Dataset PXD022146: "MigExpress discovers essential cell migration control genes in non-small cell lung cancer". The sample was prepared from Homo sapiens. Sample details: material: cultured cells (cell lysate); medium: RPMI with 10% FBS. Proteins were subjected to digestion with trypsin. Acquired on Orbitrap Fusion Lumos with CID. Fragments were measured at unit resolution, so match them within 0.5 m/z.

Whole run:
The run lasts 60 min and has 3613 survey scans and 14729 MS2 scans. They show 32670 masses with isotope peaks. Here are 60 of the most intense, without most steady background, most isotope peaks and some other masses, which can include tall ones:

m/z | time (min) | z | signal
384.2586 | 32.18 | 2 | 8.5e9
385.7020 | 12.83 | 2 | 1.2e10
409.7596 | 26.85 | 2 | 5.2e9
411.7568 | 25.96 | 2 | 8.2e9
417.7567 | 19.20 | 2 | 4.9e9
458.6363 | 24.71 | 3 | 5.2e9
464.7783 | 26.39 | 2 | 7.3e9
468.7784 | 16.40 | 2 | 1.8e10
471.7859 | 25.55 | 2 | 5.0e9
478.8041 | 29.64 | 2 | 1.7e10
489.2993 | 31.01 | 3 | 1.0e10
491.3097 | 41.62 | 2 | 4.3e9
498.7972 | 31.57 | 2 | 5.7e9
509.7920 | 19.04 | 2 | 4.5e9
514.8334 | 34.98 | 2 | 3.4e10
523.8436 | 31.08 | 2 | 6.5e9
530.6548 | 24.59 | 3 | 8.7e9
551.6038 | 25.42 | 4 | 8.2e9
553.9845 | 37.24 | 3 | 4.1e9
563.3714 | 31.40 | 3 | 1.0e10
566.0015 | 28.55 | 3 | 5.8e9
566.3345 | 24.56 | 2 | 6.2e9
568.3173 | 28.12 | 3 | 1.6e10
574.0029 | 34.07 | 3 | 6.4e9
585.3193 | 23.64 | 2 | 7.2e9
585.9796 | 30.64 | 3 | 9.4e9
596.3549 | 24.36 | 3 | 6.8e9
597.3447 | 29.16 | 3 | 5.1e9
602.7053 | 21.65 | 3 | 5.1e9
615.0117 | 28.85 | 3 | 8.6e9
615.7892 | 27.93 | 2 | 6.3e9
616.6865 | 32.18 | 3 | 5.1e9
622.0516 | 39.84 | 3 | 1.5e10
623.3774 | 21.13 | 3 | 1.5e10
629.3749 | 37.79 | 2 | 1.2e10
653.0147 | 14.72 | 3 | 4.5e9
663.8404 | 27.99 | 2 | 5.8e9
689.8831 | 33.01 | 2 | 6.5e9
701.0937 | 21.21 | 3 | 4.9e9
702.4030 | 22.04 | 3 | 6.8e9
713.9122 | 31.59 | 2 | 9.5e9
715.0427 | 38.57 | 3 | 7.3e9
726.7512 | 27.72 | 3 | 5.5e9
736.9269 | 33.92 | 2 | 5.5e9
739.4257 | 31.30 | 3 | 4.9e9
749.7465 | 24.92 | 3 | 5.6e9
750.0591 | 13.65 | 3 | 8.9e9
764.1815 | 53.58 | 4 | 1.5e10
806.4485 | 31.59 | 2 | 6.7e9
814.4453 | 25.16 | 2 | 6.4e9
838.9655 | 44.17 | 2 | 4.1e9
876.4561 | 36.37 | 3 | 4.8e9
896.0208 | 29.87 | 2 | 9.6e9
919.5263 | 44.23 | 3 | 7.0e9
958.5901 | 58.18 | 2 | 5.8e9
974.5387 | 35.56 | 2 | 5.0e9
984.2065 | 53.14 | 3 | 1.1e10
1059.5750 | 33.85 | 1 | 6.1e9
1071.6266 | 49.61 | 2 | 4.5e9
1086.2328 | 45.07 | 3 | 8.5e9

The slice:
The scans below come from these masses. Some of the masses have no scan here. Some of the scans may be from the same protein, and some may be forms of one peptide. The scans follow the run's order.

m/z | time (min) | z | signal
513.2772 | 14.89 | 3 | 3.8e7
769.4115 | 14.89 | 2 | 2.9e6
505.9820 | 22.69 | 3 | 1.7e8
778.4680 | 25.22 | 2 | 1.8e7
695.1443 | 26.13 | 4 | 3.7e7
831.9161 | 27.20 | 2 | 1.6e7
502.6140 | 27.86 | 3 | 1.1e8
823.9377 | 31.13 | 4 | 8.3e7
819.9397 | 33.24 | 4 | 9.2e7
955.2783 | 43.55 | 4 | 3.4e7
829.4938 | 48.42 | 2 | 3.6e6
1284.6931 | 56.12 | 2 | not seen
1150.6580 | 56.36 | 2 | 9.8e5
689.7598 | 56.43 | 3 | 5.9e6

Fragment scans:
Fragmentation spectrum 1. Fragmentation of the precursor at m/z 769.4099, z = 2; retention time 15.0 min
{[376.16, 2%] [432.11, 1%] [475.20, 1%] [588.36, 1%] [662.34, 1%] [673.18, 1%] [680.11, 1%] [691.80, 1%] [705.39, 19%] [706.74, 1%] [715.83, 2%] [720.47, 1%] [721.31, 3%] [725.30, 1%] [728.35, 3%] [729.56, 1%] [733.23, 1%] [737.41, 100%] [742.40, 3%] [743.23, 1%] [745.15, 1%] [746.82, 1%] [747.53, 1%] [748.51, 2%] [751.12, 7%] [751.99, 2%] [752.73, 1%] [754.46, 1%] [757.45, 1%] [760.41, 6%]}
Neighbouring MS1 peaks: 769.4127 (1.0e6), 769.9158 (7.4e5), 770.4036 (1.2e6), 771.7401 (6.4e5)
Ions assigned: 376.16 -> y1, 760.41 -> prec-H2O(2+)
Possible identities: {"(tmt)-SDM(ox)M(ox)SHLVK(tmt)": "90%"}

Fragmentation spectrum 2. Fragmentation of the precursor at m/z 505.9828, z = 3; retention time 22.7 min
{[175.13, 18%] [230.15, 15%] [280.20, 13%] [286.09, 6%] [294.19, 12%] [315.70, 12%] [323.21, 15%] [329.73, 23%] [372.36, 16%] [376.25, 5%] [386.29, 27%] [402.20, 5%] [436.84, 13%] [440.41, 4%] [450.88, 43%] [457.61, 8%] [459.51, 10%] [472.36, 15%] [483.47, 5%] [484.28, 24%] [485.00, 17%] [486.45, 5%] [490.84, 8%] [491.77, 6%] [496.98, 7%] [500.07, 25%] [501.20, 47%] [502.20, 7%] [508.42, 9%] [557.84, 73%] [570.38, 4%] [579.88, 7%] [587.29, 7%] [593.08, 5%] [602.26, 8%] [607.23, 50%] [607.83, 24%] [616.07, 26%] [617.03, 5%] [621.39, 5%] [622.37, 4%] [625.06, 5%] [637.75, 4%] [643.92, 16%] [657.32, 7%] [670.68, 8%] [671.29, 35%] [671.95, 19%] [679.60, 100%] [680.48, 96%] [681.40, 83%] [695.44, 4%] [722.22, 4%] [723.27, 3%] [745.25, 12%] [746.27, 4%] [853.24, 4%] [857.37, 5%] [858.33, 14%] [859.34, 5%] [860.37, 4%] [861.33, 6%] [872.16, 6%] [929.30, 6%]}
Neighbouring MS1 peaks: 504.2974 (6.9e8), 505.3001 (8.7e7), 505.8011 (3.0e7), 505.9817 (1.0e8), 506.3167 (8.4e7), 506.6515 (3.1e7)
Ions assigned: 175.13 -> y1, 402.20 -> y3, 501.20 -> y4, 616.07 -> y5, 745.25 -> y6, 858.33 -> y7, 929.30 -> y8, 587.29 -> b1, 294.19 -> b1(2+), 329.73 -> b2(2+), 386.29 -> b3(2+), 450.88 -> b4(2+), 508.42 -> b5(2+), 557.84 -> b6(2+), 607.23 -> b7(2+), 671.29 -> b8(2+), 286.09 -> y2-NH3, 500.07 -> prec-H2O(3+), 502.20 -> y4 13C, 617.03 -> y5 13C, 746.27 -> y6 13C, 859.34 -> y7 13C
Possible identities: {"(tmt)-K(tmt)ALEDVVQR": "99%"}

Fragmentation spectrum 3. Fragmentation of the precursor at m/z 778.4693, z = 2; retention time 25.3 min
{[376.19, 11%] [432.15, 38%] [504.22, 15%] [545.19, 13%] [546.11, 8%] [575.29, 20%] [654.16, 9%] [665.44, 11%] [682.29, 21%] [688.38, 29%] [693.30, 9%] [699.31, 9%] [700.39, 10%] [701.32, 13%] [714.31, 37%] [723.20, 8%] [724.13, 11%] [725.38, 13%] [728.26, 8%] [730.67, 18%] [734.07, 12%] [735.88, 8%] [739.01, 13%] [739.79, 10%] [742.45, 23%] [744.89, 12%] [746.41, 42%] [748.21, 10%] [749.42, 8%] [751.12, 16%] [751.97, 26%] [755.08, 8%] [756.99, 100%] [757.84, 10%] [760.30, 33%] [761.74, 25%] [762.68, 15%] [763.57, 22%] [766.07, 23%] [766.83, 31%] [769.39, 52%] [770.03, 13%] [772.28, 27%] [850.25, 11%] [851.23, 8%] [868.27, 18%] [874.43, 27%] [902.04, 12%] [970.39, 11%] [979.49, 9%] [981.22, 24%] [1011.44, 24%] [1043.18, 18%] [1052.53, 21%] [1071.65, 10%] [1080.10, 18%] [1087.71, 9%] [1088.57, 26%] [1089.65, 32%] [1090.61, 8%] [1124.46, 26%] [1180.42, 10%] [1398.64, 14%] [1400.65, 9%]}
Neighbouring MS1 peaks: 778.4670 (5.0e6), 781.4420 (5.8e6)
Ions assigned: 376.19 -> y1, 504.22 -> y2, 575.29 -> y3, 688.38 -> y4, 874.43 -> y6, 1011.44 -> y7, 432.15 -> b2, 545.19 -> b3, 682.29 -> b4, 868.27 -> b6, 1052.53 -> b8, 769.39 -> prec-H2O(2+)
Possible identities: {"(tmt)-SDLHSVLAQK(tmt)": "99%"}

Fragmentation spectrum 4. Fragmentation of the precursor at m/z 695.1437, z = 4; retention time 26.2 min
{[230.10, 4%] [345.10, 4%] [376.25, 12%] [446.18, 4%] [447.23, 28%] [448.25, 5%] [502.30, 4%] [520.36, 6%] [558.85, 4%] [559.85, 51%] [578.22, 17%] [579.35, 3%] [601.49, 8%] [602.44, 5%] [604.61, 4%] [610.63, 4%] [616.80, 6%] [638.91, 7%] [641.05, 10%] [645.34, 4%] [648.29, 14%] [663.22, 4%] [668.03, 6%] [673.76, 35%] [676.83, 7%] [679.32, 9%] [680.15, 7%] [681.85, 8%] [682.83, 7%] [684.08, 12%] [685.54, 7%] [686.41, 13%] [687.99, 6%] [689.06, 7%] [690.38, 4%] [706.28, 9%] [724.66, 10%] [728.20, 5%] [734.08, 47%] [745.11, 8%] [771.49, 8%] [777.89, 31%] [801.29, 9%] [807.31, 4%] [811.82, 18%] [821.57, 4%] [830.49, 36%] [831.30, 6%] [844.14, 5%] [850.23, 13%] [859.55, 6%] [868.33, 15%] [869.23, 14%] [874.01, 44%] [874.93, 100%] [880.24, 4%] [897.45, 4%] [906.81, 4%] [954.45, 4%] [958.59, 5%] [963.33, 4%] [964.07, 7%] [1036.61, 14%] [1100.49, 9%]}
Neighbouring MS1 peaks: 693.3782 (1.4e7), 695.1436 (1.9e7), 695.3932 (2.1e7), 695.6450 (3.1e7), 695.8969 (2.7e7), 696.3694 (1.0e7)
Ions assigned: 376.25 -> y1, 447.23 -> y2, 578.22 -> y3, 706.28 -> y4, 830.49 -> y13(2+), 811.82 -> y18(3+), 345.10 -> b1, 446.18 -> b2, 559.85 -> b6(2+), 616.80 -> b7(2+), 648.29 -> b14(3+), 1036.61 -> b15(2+), 734.08 -> b16(3+), 777.89 -> b17(3+), 679.32 -> y10-H2O(2+), 745.11 -> y11(2+) or y16(3+), 1100.49 -> b16(2+) or b6-H2O, 448.25 -> y2 13C, 579.35 -> y3 13C
Possible identities: {"(tmt)-DTVTK(tmt)DNGIRPSSLEQMAK(tmt)": "99%"}

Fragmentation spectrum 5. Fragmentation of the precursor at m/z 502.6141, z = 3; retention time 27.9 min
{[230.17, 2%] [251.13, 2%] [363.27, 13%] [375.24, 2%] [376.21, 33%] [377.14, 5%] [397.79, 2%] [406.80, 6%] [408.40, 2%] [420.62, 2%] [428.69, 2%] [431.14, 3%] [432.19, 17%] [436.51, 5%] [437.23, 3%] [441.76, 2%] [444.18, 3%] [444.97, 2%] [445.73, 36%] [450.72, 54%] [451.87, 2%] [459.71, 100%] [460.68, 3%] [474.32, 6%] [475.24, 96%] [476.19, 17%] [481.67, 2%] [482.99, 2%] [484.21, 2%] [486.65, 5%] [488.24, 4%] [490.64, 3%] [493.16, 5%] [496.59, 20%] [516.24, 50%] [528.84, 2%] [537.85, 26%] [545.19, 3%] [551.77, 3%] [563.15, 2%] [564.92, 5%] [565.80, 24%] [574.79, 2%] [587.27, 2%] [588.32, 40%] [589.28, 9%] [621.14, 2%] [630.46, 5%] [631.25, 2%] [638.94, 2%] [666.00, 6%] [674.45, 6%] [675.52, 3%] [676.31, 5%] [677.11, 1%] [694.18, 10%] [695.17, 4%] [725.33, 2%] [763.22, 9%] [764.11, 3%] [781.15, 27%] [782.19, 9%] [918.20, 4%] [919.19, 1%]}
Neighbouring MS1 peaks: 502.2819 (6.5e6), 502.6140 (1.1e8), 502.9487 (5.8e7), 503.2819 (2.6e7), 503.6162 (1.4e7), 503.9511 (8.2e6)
Ions assigned: 376.21 -> y1, 475.24 -> y2, 588.32 -> y3, 363.27 -> y4(2+), 406.80 -> y5(2+), 537.85 -> y7(2+), 432.19 -> b2, 563.15 -> b3, 694.18 -> b4, 781.15 -> b5, 918.20 -> b6, 459.71 -> b6(2+), 516.24 -> b7(2+), 565.80 -> b8(2+), 545.19 -> b3-H2O, 763.22 -> b5-H2O, 450.72 -> b6-H2O(2+), 496.59 -> prec-H2O(3+), 377.14 -> y1 13C, 476.19 -> y2 13C, 589.28 -> y3 13C, 695.17 -> b4 13C, 764.11 -> b5-H2O 13C, 782.19 -> b5 13C, 919.19 -> b6 13C
Possible identities: {"(tmt)-SDMMSHLVK(tmt)": "99%"}

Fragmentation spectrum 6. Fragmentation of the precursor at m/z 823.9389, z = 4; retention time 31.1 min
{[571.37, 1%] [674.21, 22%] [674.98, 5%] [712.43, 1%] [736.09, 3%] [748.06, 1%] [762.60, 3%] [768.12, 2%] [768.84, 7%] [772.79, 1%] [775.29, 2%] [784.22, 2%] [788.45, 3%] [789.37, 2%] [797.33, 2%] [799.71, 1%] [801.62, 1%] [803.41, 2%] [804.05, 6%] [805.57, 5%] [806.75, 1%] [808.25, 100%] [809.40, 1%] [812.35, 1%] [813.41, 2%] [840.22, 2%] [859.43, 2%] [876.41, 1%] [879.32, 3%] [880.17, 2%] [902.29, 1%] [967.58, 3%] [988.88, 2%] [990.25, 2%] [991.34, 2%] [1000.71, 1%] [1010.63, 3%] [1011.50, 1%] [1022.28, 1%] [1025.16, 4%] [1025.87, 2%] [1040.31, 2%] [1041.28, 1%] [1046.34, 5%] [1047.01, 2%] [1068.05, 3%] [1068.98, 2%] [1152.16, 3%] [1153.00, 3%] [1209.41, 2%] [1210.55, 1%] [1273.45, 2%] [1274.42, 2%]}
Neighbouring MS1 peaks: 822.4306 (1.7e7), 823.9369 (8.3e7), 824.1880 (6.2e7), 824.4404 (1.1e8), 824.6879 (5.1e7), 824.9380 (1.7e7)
Ions assigned: 879.32 -> y7, 788.45 -> y14(2+), 1010.63 -> y16(2+), 674.21 -> y16(3+), 1068.05 -> y17(2+), 1152.16 -> y19(2+), 990.25 -> b7, 1273.45 -> b10, 880.17 -> y7 13C, 991.34 -> b7 13C, 1274.42 -> b10 13C
Possible identities: {"(tmt)-VM(ox)LGETNPADSK(tmt)PGTIRGDFC(cam)IQVGR": "90%"}

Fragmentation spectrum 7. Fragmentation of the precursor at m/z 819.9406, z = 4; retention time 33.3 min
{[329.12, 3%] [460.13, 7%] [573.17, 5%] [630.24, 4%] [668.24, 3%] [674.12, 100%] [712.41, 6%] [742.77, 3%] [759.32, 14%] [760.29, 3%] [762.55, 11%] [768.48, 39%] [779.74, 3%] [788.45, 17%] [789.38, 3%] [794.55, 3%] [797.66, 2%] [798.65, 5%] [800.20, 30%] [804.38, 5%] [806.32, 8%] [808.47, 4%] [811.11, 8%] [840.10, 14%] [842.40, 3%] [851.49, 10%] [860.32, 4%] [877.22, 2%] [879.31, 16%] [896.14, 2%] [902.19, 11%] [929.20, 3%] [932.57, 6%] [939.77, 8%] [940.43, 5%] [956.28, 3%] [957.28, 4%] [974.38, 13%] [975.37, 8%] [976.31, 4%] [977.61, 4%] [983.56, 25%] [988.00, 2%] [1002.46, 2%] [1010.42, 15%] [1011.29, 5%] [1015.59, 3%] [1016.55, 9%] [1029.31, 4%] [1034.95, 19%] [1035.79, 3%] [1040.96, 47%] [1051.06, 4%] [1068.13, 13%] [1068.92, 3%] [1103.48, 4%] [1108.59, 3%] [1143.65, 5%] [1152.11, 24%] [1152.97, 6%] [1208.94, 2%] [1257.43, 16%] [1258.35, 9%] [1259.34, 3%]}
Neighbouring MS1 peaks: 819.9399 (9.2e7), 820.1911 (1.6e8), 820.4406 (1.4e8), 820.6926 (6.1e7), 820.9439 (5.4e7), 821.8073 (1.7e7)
Compared with scan 6, the neutral mass is about 15.99 Da lighter. Recurring here: that scan's y7, y14(2+), y16(2+), y16(3+), y17(2+) and y19(2+). Moved by the same mass: that scan's b7 to 974.38, b10 to 1257.43.
Ions assigned: 879.31 -> y7, 788.45 -> y14(2+), 1010.42 -> y16(2+), 674.12 -> y16(3+), 1068.13 -> y17(2+), 1103.48 -> y18(2+), 1152.11 -> y19(2+), 768.48 -> y19(3+), 1208.94 -> y20(2+), 806.32 -> y20(3+), 840.10 -> y21(3+), 902.19 -> y23(3+), 939.77 -> y24(3+), 983.56 -> y25(3+), 329.12 -> b1, 460.13 -> b2, 573.17 -> b3, 630.24 -> b4, 759.32 -> b5, 860.32 -> b6, 974.38 -> b7, 1257.43 -> b10, 851.49 -> b12(2+), 800.20 -> b19(3+), 760.29 -> b5 13C, 975.37 -> b7 13C, 1258.35 -> b10 13C
Possible identities: {"(tmt)-VMLGETNPADSK(tmt)PGTIRGDFC(cam)IQVGR": "99%"}

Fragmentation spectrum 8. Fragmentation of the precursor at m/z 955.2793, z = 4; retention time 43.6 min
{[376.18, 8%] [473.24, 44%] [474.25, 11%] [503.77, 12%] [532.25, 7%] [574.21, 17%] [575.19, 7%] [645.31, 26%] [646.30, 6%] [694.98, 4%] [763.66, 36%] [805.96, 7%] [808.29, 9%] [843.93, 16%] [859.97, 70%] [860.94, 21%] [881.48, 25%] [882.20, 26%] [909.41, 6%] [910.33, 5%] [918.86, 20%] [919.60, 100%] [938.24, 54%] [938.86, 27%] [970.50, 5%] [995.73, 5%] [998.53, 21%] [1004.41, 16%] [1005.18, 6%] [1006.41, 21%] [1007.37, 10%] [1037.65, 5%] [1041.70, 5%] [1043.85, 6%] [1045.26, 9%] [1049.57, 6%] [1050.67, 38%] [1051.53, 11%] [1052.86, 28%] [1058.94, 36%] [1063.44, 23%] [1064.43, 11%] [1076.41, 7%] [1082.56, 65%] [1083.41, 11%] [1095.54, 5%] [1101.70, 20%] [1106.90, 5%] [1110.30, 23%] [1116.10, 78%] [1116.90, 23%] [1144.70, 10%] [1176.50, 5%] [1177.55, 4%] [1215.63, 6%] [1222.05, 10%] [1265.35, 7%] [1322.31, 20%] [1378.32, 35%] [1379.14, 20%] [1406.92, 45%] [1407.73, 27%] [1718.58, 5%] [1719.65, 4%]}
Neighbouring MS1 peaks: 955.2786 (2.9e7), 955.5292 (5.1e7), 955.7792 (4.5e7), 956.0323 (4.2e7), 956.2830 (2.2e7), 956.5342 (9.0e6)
Ions assigned: 376.18 -> y1, 473.24 -> y2, 574.21 -> y3, 645.31 -> y4, 808.29 -> y5, 909.41 -> y6, 1006.41 -> y7, 503.77 -> y7(2+), 1063.44 -> y8, 532.25 -> y8(2+), 1176.50 -> y9, 1050.67 -> y15(2+), 1215.63 -> y18(2+), 1718.58 -> b12, 859.97 -> b12(2+), 1144.70 -> b15(2+), 763.66 -> b15(3+), 881.48 -> b18(3+), 1378.32 -> b19(2+), 919.60 -> b19(3+), 1406.92 -> b20(2+), 938.24 -> b20(3+), 970.50 -> b21(3+), 1004.41 -> b22(3+), 1058.94 -> b23(3+), 1082.56 -> b24(3+), 1116.10 -> b25(3+), 1041.70 -> y15-H2O(2+), 843.93 -> y19(3+) or b17(3+), 474.25 -> y2 13C, 575.19 -> y3 13C, 646.30 -> y4 13C, 1007.37 -> y7 13C, 1064.43 -> y8 13C, 1177.55 -> y9 13C, 1719.65 -> b12 13C
Possible identities: {"(tmt)-AYLRDFMYVSQDPK(tmt)DQLLLGPTYATPK(tmt)": "99%"}

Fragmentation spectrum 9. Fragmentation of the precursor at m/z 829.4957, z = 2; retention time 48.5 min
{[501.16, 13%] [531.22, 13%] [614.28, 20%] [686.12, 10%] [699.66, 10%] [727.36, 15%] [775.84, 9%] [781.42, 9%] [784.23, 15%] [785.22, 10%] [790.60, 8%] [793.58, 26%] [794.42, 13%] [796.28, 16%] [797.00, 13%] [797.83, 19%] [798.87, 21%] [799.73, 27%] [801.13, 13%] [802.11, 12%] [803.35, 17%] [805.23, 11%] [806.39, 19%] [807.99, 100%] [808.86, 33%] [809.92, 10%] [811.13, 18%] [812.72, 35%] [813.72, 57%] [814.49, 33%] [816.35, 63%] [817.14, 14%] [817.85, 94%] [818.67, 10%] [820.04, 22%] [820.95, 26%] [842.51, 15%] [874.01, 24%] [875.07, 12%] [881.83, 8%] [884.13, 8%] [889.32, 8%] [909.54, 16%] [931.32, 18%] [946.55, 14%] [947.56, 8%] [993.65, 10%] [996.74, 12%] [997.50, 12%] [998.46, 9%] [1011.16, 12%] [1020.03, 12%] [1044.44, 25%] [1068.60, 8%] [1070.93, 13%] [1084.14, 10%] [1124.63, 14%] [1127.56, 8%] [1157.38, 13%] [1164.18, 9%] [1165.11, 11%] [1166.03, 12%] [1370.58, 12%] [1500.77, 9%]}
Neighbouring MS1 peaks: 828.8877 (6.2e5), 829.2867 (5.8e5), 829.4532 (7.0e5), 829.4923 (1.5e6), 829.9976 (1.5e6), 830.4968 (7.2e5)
Ions assigned: 531.22 -> y4, 931.32 -> y8, 1044.44 -> y9, 501.16 -> b3, 614.28 -> b4, 727.36 -> b5, 1127.56 -> b9, 1370.58 -> b11, 909.54 -> b7-H2O
Possible identities: {"(tmt)-SLAILSLAENEIR": "90%"}

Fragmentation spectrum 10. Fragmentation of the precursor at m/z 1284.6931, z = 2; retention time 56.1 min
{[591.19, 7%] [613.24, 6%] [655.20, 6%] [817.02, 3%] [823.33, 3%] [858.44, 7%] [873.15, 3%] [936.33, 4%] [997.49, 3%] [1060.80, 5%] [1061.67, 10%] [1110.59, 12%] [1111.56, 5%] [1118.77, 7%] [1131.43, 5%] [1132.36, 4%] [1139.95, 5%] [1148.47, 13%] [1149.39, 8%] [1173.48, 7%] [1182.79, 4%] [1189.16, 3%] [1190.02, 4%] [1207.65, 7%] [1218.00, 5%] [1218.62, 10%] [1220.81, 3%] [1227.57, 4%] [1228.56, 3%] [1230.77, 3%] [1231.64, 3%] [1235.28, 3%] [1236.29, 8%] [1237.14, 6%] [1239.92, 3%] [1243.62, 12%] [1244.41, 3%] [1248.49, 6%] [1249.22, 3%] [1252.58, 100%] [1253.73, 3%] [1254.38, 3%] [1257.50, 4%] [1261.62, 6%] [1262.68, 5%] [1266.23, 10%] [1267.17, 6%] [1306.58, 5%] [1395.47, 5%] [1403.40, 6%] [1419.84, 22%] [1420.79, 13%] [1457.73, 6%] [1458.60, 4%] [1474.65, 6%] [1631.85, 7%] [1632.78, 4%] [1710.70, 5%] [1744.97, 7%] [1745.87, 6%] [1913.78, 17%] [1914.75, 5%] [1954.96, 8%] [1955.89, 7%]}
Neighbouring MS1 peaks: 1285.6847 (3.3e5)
Ions assigned: 1148.47 -> b8, 1306.58 -> b10, 1419.84 -> b11, 1061.67 -> b17(2+), 1131.43 -> b8-NH3, 1132.36 -> b8-NH3 13C, 1149.39 -> b8 13C
Possible identities: {"(tmt)-QYPGSWAEGTLQLRSSMAK(tmt)": "30%", "(tmt)-YM(ox)N(deam)SGPVVAMVWEGLNVVK(tmt)": "10%", "(tmt)-YMN(deam)SGPVVAM(ox)VWEGLNVVK(tmt)": "5%"}

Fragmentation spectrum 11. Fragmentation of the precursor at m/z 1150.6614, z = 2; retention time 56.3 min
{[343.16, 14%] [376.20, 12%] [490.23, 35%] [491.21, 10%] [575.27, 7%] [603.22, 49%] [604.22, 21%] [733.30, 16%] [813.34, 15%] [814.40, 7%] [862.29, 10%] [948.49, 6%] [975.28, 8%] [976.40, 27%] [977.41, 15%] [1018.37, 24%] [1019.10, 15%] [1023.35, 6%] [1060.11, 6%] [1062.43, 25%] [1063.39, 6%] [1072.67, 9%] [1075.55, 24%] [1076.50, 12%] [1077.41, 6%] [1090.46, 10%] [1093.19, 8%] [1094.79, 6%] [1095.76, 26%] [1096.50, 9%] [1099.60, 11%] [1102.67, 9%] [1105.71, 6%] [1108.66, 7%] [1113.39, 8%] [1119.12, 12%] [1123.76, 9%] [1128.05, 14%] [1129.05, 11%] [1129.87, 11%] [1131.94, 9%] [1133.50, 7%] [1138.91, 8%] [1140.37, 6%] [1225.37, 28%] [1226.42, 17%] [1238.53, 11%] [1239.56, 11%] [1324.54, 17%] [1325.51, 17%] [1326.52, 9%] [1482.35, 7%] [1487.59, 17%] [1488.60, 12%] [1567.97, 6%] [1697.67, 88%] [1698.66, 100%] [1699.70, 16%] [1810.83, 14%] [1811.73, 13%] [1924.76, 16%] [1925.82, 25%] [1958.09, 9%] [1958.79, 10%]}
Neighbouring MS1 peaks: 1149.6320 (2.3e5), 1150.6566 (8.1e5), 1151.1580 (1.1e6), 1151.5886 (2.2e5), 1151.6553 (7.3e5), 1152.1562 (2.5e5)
Ions assigned: 376.20 -> y1, 733.30 -> y4, 862.29 -> y5, 975.28 -> y6, 1062.43 -> y7, 1225.37 -> y8, 1324.54 -> y9, 1487.59 -> y10, 1697.67 -> y12, 1810.83 -> y13, 343.16 -> b1, 490.23 -> b2, 603.22 -> b3, 813.34 -> b5, 976.40 -> b6, 1075.55 -> b7, 1238.53 -> b8, 1924.76 -> b14, 575.27 -> a3, 948.49 -> a6, 604.22 -> b3 13C, 814.40 -> b5 13C, 977.41 -> b6 13C, 1063.39 -> y7 13C, 1076.50 -> b7 13C, 1226.42 -> y8 13C, 1325.51 -> y9 13C, 1488.60 -> y10 13C, 1698.66 -> y12 13C, 1811.73 -> y13 13C
Possible identities: {"(tmt)-LFLPLYVYSLENQDK(tmt)": "90%"}

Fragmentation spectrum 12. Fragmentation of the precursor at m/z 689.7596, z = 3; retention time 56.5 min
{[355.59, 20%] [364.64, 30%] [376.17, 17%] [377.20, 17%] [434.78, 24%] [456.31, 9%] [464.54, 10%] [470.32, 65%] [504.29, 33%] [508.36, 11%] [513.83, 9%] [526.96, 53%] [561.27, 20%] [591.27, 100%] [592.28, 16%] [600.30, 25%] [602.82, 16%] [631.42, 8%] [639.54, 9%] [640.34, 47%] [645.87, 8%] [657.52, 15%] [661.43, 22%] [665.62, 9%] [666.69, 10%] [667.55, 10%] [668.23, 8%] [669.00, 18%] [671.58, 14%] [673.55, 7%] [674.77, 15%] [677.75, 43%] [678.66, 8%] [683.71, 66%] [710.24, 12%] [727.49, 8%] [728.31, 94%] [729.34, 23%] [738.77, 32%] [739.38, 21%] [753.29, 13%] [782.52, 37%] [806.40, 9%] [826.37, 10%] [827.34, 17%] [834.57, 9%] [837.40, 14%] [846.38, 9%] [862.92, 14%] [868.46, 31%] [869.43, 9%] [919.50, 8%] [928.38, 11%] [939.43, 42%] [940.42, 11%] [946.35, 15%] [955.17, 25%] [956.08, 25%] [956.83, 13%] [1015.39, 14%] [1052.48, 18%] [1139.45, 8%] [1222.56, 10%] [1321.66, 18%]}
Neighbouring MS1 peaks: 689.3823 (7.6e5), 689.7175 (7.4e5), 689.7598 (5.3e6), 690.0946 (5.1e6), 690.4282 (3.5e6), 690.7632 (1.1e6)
Ions assigned: 376.17 -> y1, 504.29 -> y2, 591.27 -> y3, 728.31 -> y4, 364.64 -> y4(2+), 827.34 -> y5, 928.38 -> y6, 1015.39 -> y7, 508.36 -> y7(2+), 600.30 -> y9(2+), 806.40 -> y13(2+), 862.92 -> y14(2+), 456.31 -> b2, 640.34 -> b4, 868.46 -> b6, 939.43 -> b7, 470.32 -> b7(2+), 526.96 -> b8(2+), 738.77 -> b12(2+), 782.52 -> b13(2+), 846.38 -> b14(2+), 561.27 -> b9-H2O(2+), 661.43 -> b11-H2O(2+), 837.40 -> b14-H2O(2+), 683.71 -> prec-H2O(3+), 592.28 -> y3 13C, 729.34 -> y4 13C, 869.43 -> b6 13C, 940.42 -> b7 13C
Possible identities: {"(tmt)-ILALLDALSTVHSQK(tmt)": "99%"}

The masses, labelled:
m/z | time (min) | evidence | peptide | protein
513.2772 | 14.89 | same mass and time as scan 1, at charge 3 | (tmt)-SDM(ox)M(ox)SHLVK(tmt) | MCM5
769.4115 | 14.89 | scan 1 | (tmt)-SDM(ox)M(ox)SHLVK(tmt) | MCM5
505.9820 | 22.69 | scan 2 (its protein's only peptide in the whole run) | (tmt)-K(tmt)ALEDVVQR | ZNF638 (rests on one peptide)
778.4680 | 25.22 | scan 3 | (tmt)-SDLHSVLAQK(tmt) | ATG16L1
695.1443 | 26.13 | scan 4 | (tmt)-DTVTK(tmt)DNGIRPSSLEQMAK(tmt) | HADHB
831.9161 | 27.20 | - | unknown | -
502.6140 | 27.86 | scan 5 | (tmt)-SDMMSHLVK(tmt) | MCM5
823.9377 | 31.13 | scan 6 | (tmt)-VM(ox)LGETNPADSK(tmt)PGTIRGDFC(cam)IQVGR | NME2 (or a close relative)
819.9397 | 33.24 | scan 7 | (tmt)-VMLGETNPADSK(tmt)PGTIRGDFC(cam)IQVGR | NME2 (or a close relative)
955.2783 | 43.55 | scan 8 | (tmt)-AYLRDFMYVSQDPK(tmt)DQLLLGPTYATPK(tmt) | HADHB
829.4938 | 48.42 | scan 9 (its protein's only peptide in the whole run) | (tmt)-SLAILSLAENEIR | CEP97 (rests on one peptide)
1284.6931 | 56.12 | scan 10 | (tmt)-QYPGSWAEGTLQLRSSMAK(tmt) (only a guess) | -
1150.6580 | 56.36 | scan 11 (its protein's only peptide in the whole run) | (tmt)-LFLPLYVYSLENQDK(tmt) | CLEC16A (rests on one peptide)
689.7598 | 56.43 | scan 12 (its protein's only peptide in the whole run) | (tmt)-ILALLDALSTVHSQK(tmt) | BMS1 (rests on one peptide)

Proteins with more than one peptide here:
- Scans 4 and 8: 2 peptides of Trifunctional enzyme subunit beta, mitochondrial (HADHB, P55084). These scans cover residues 273-291 and 335-361 of its 474 residues.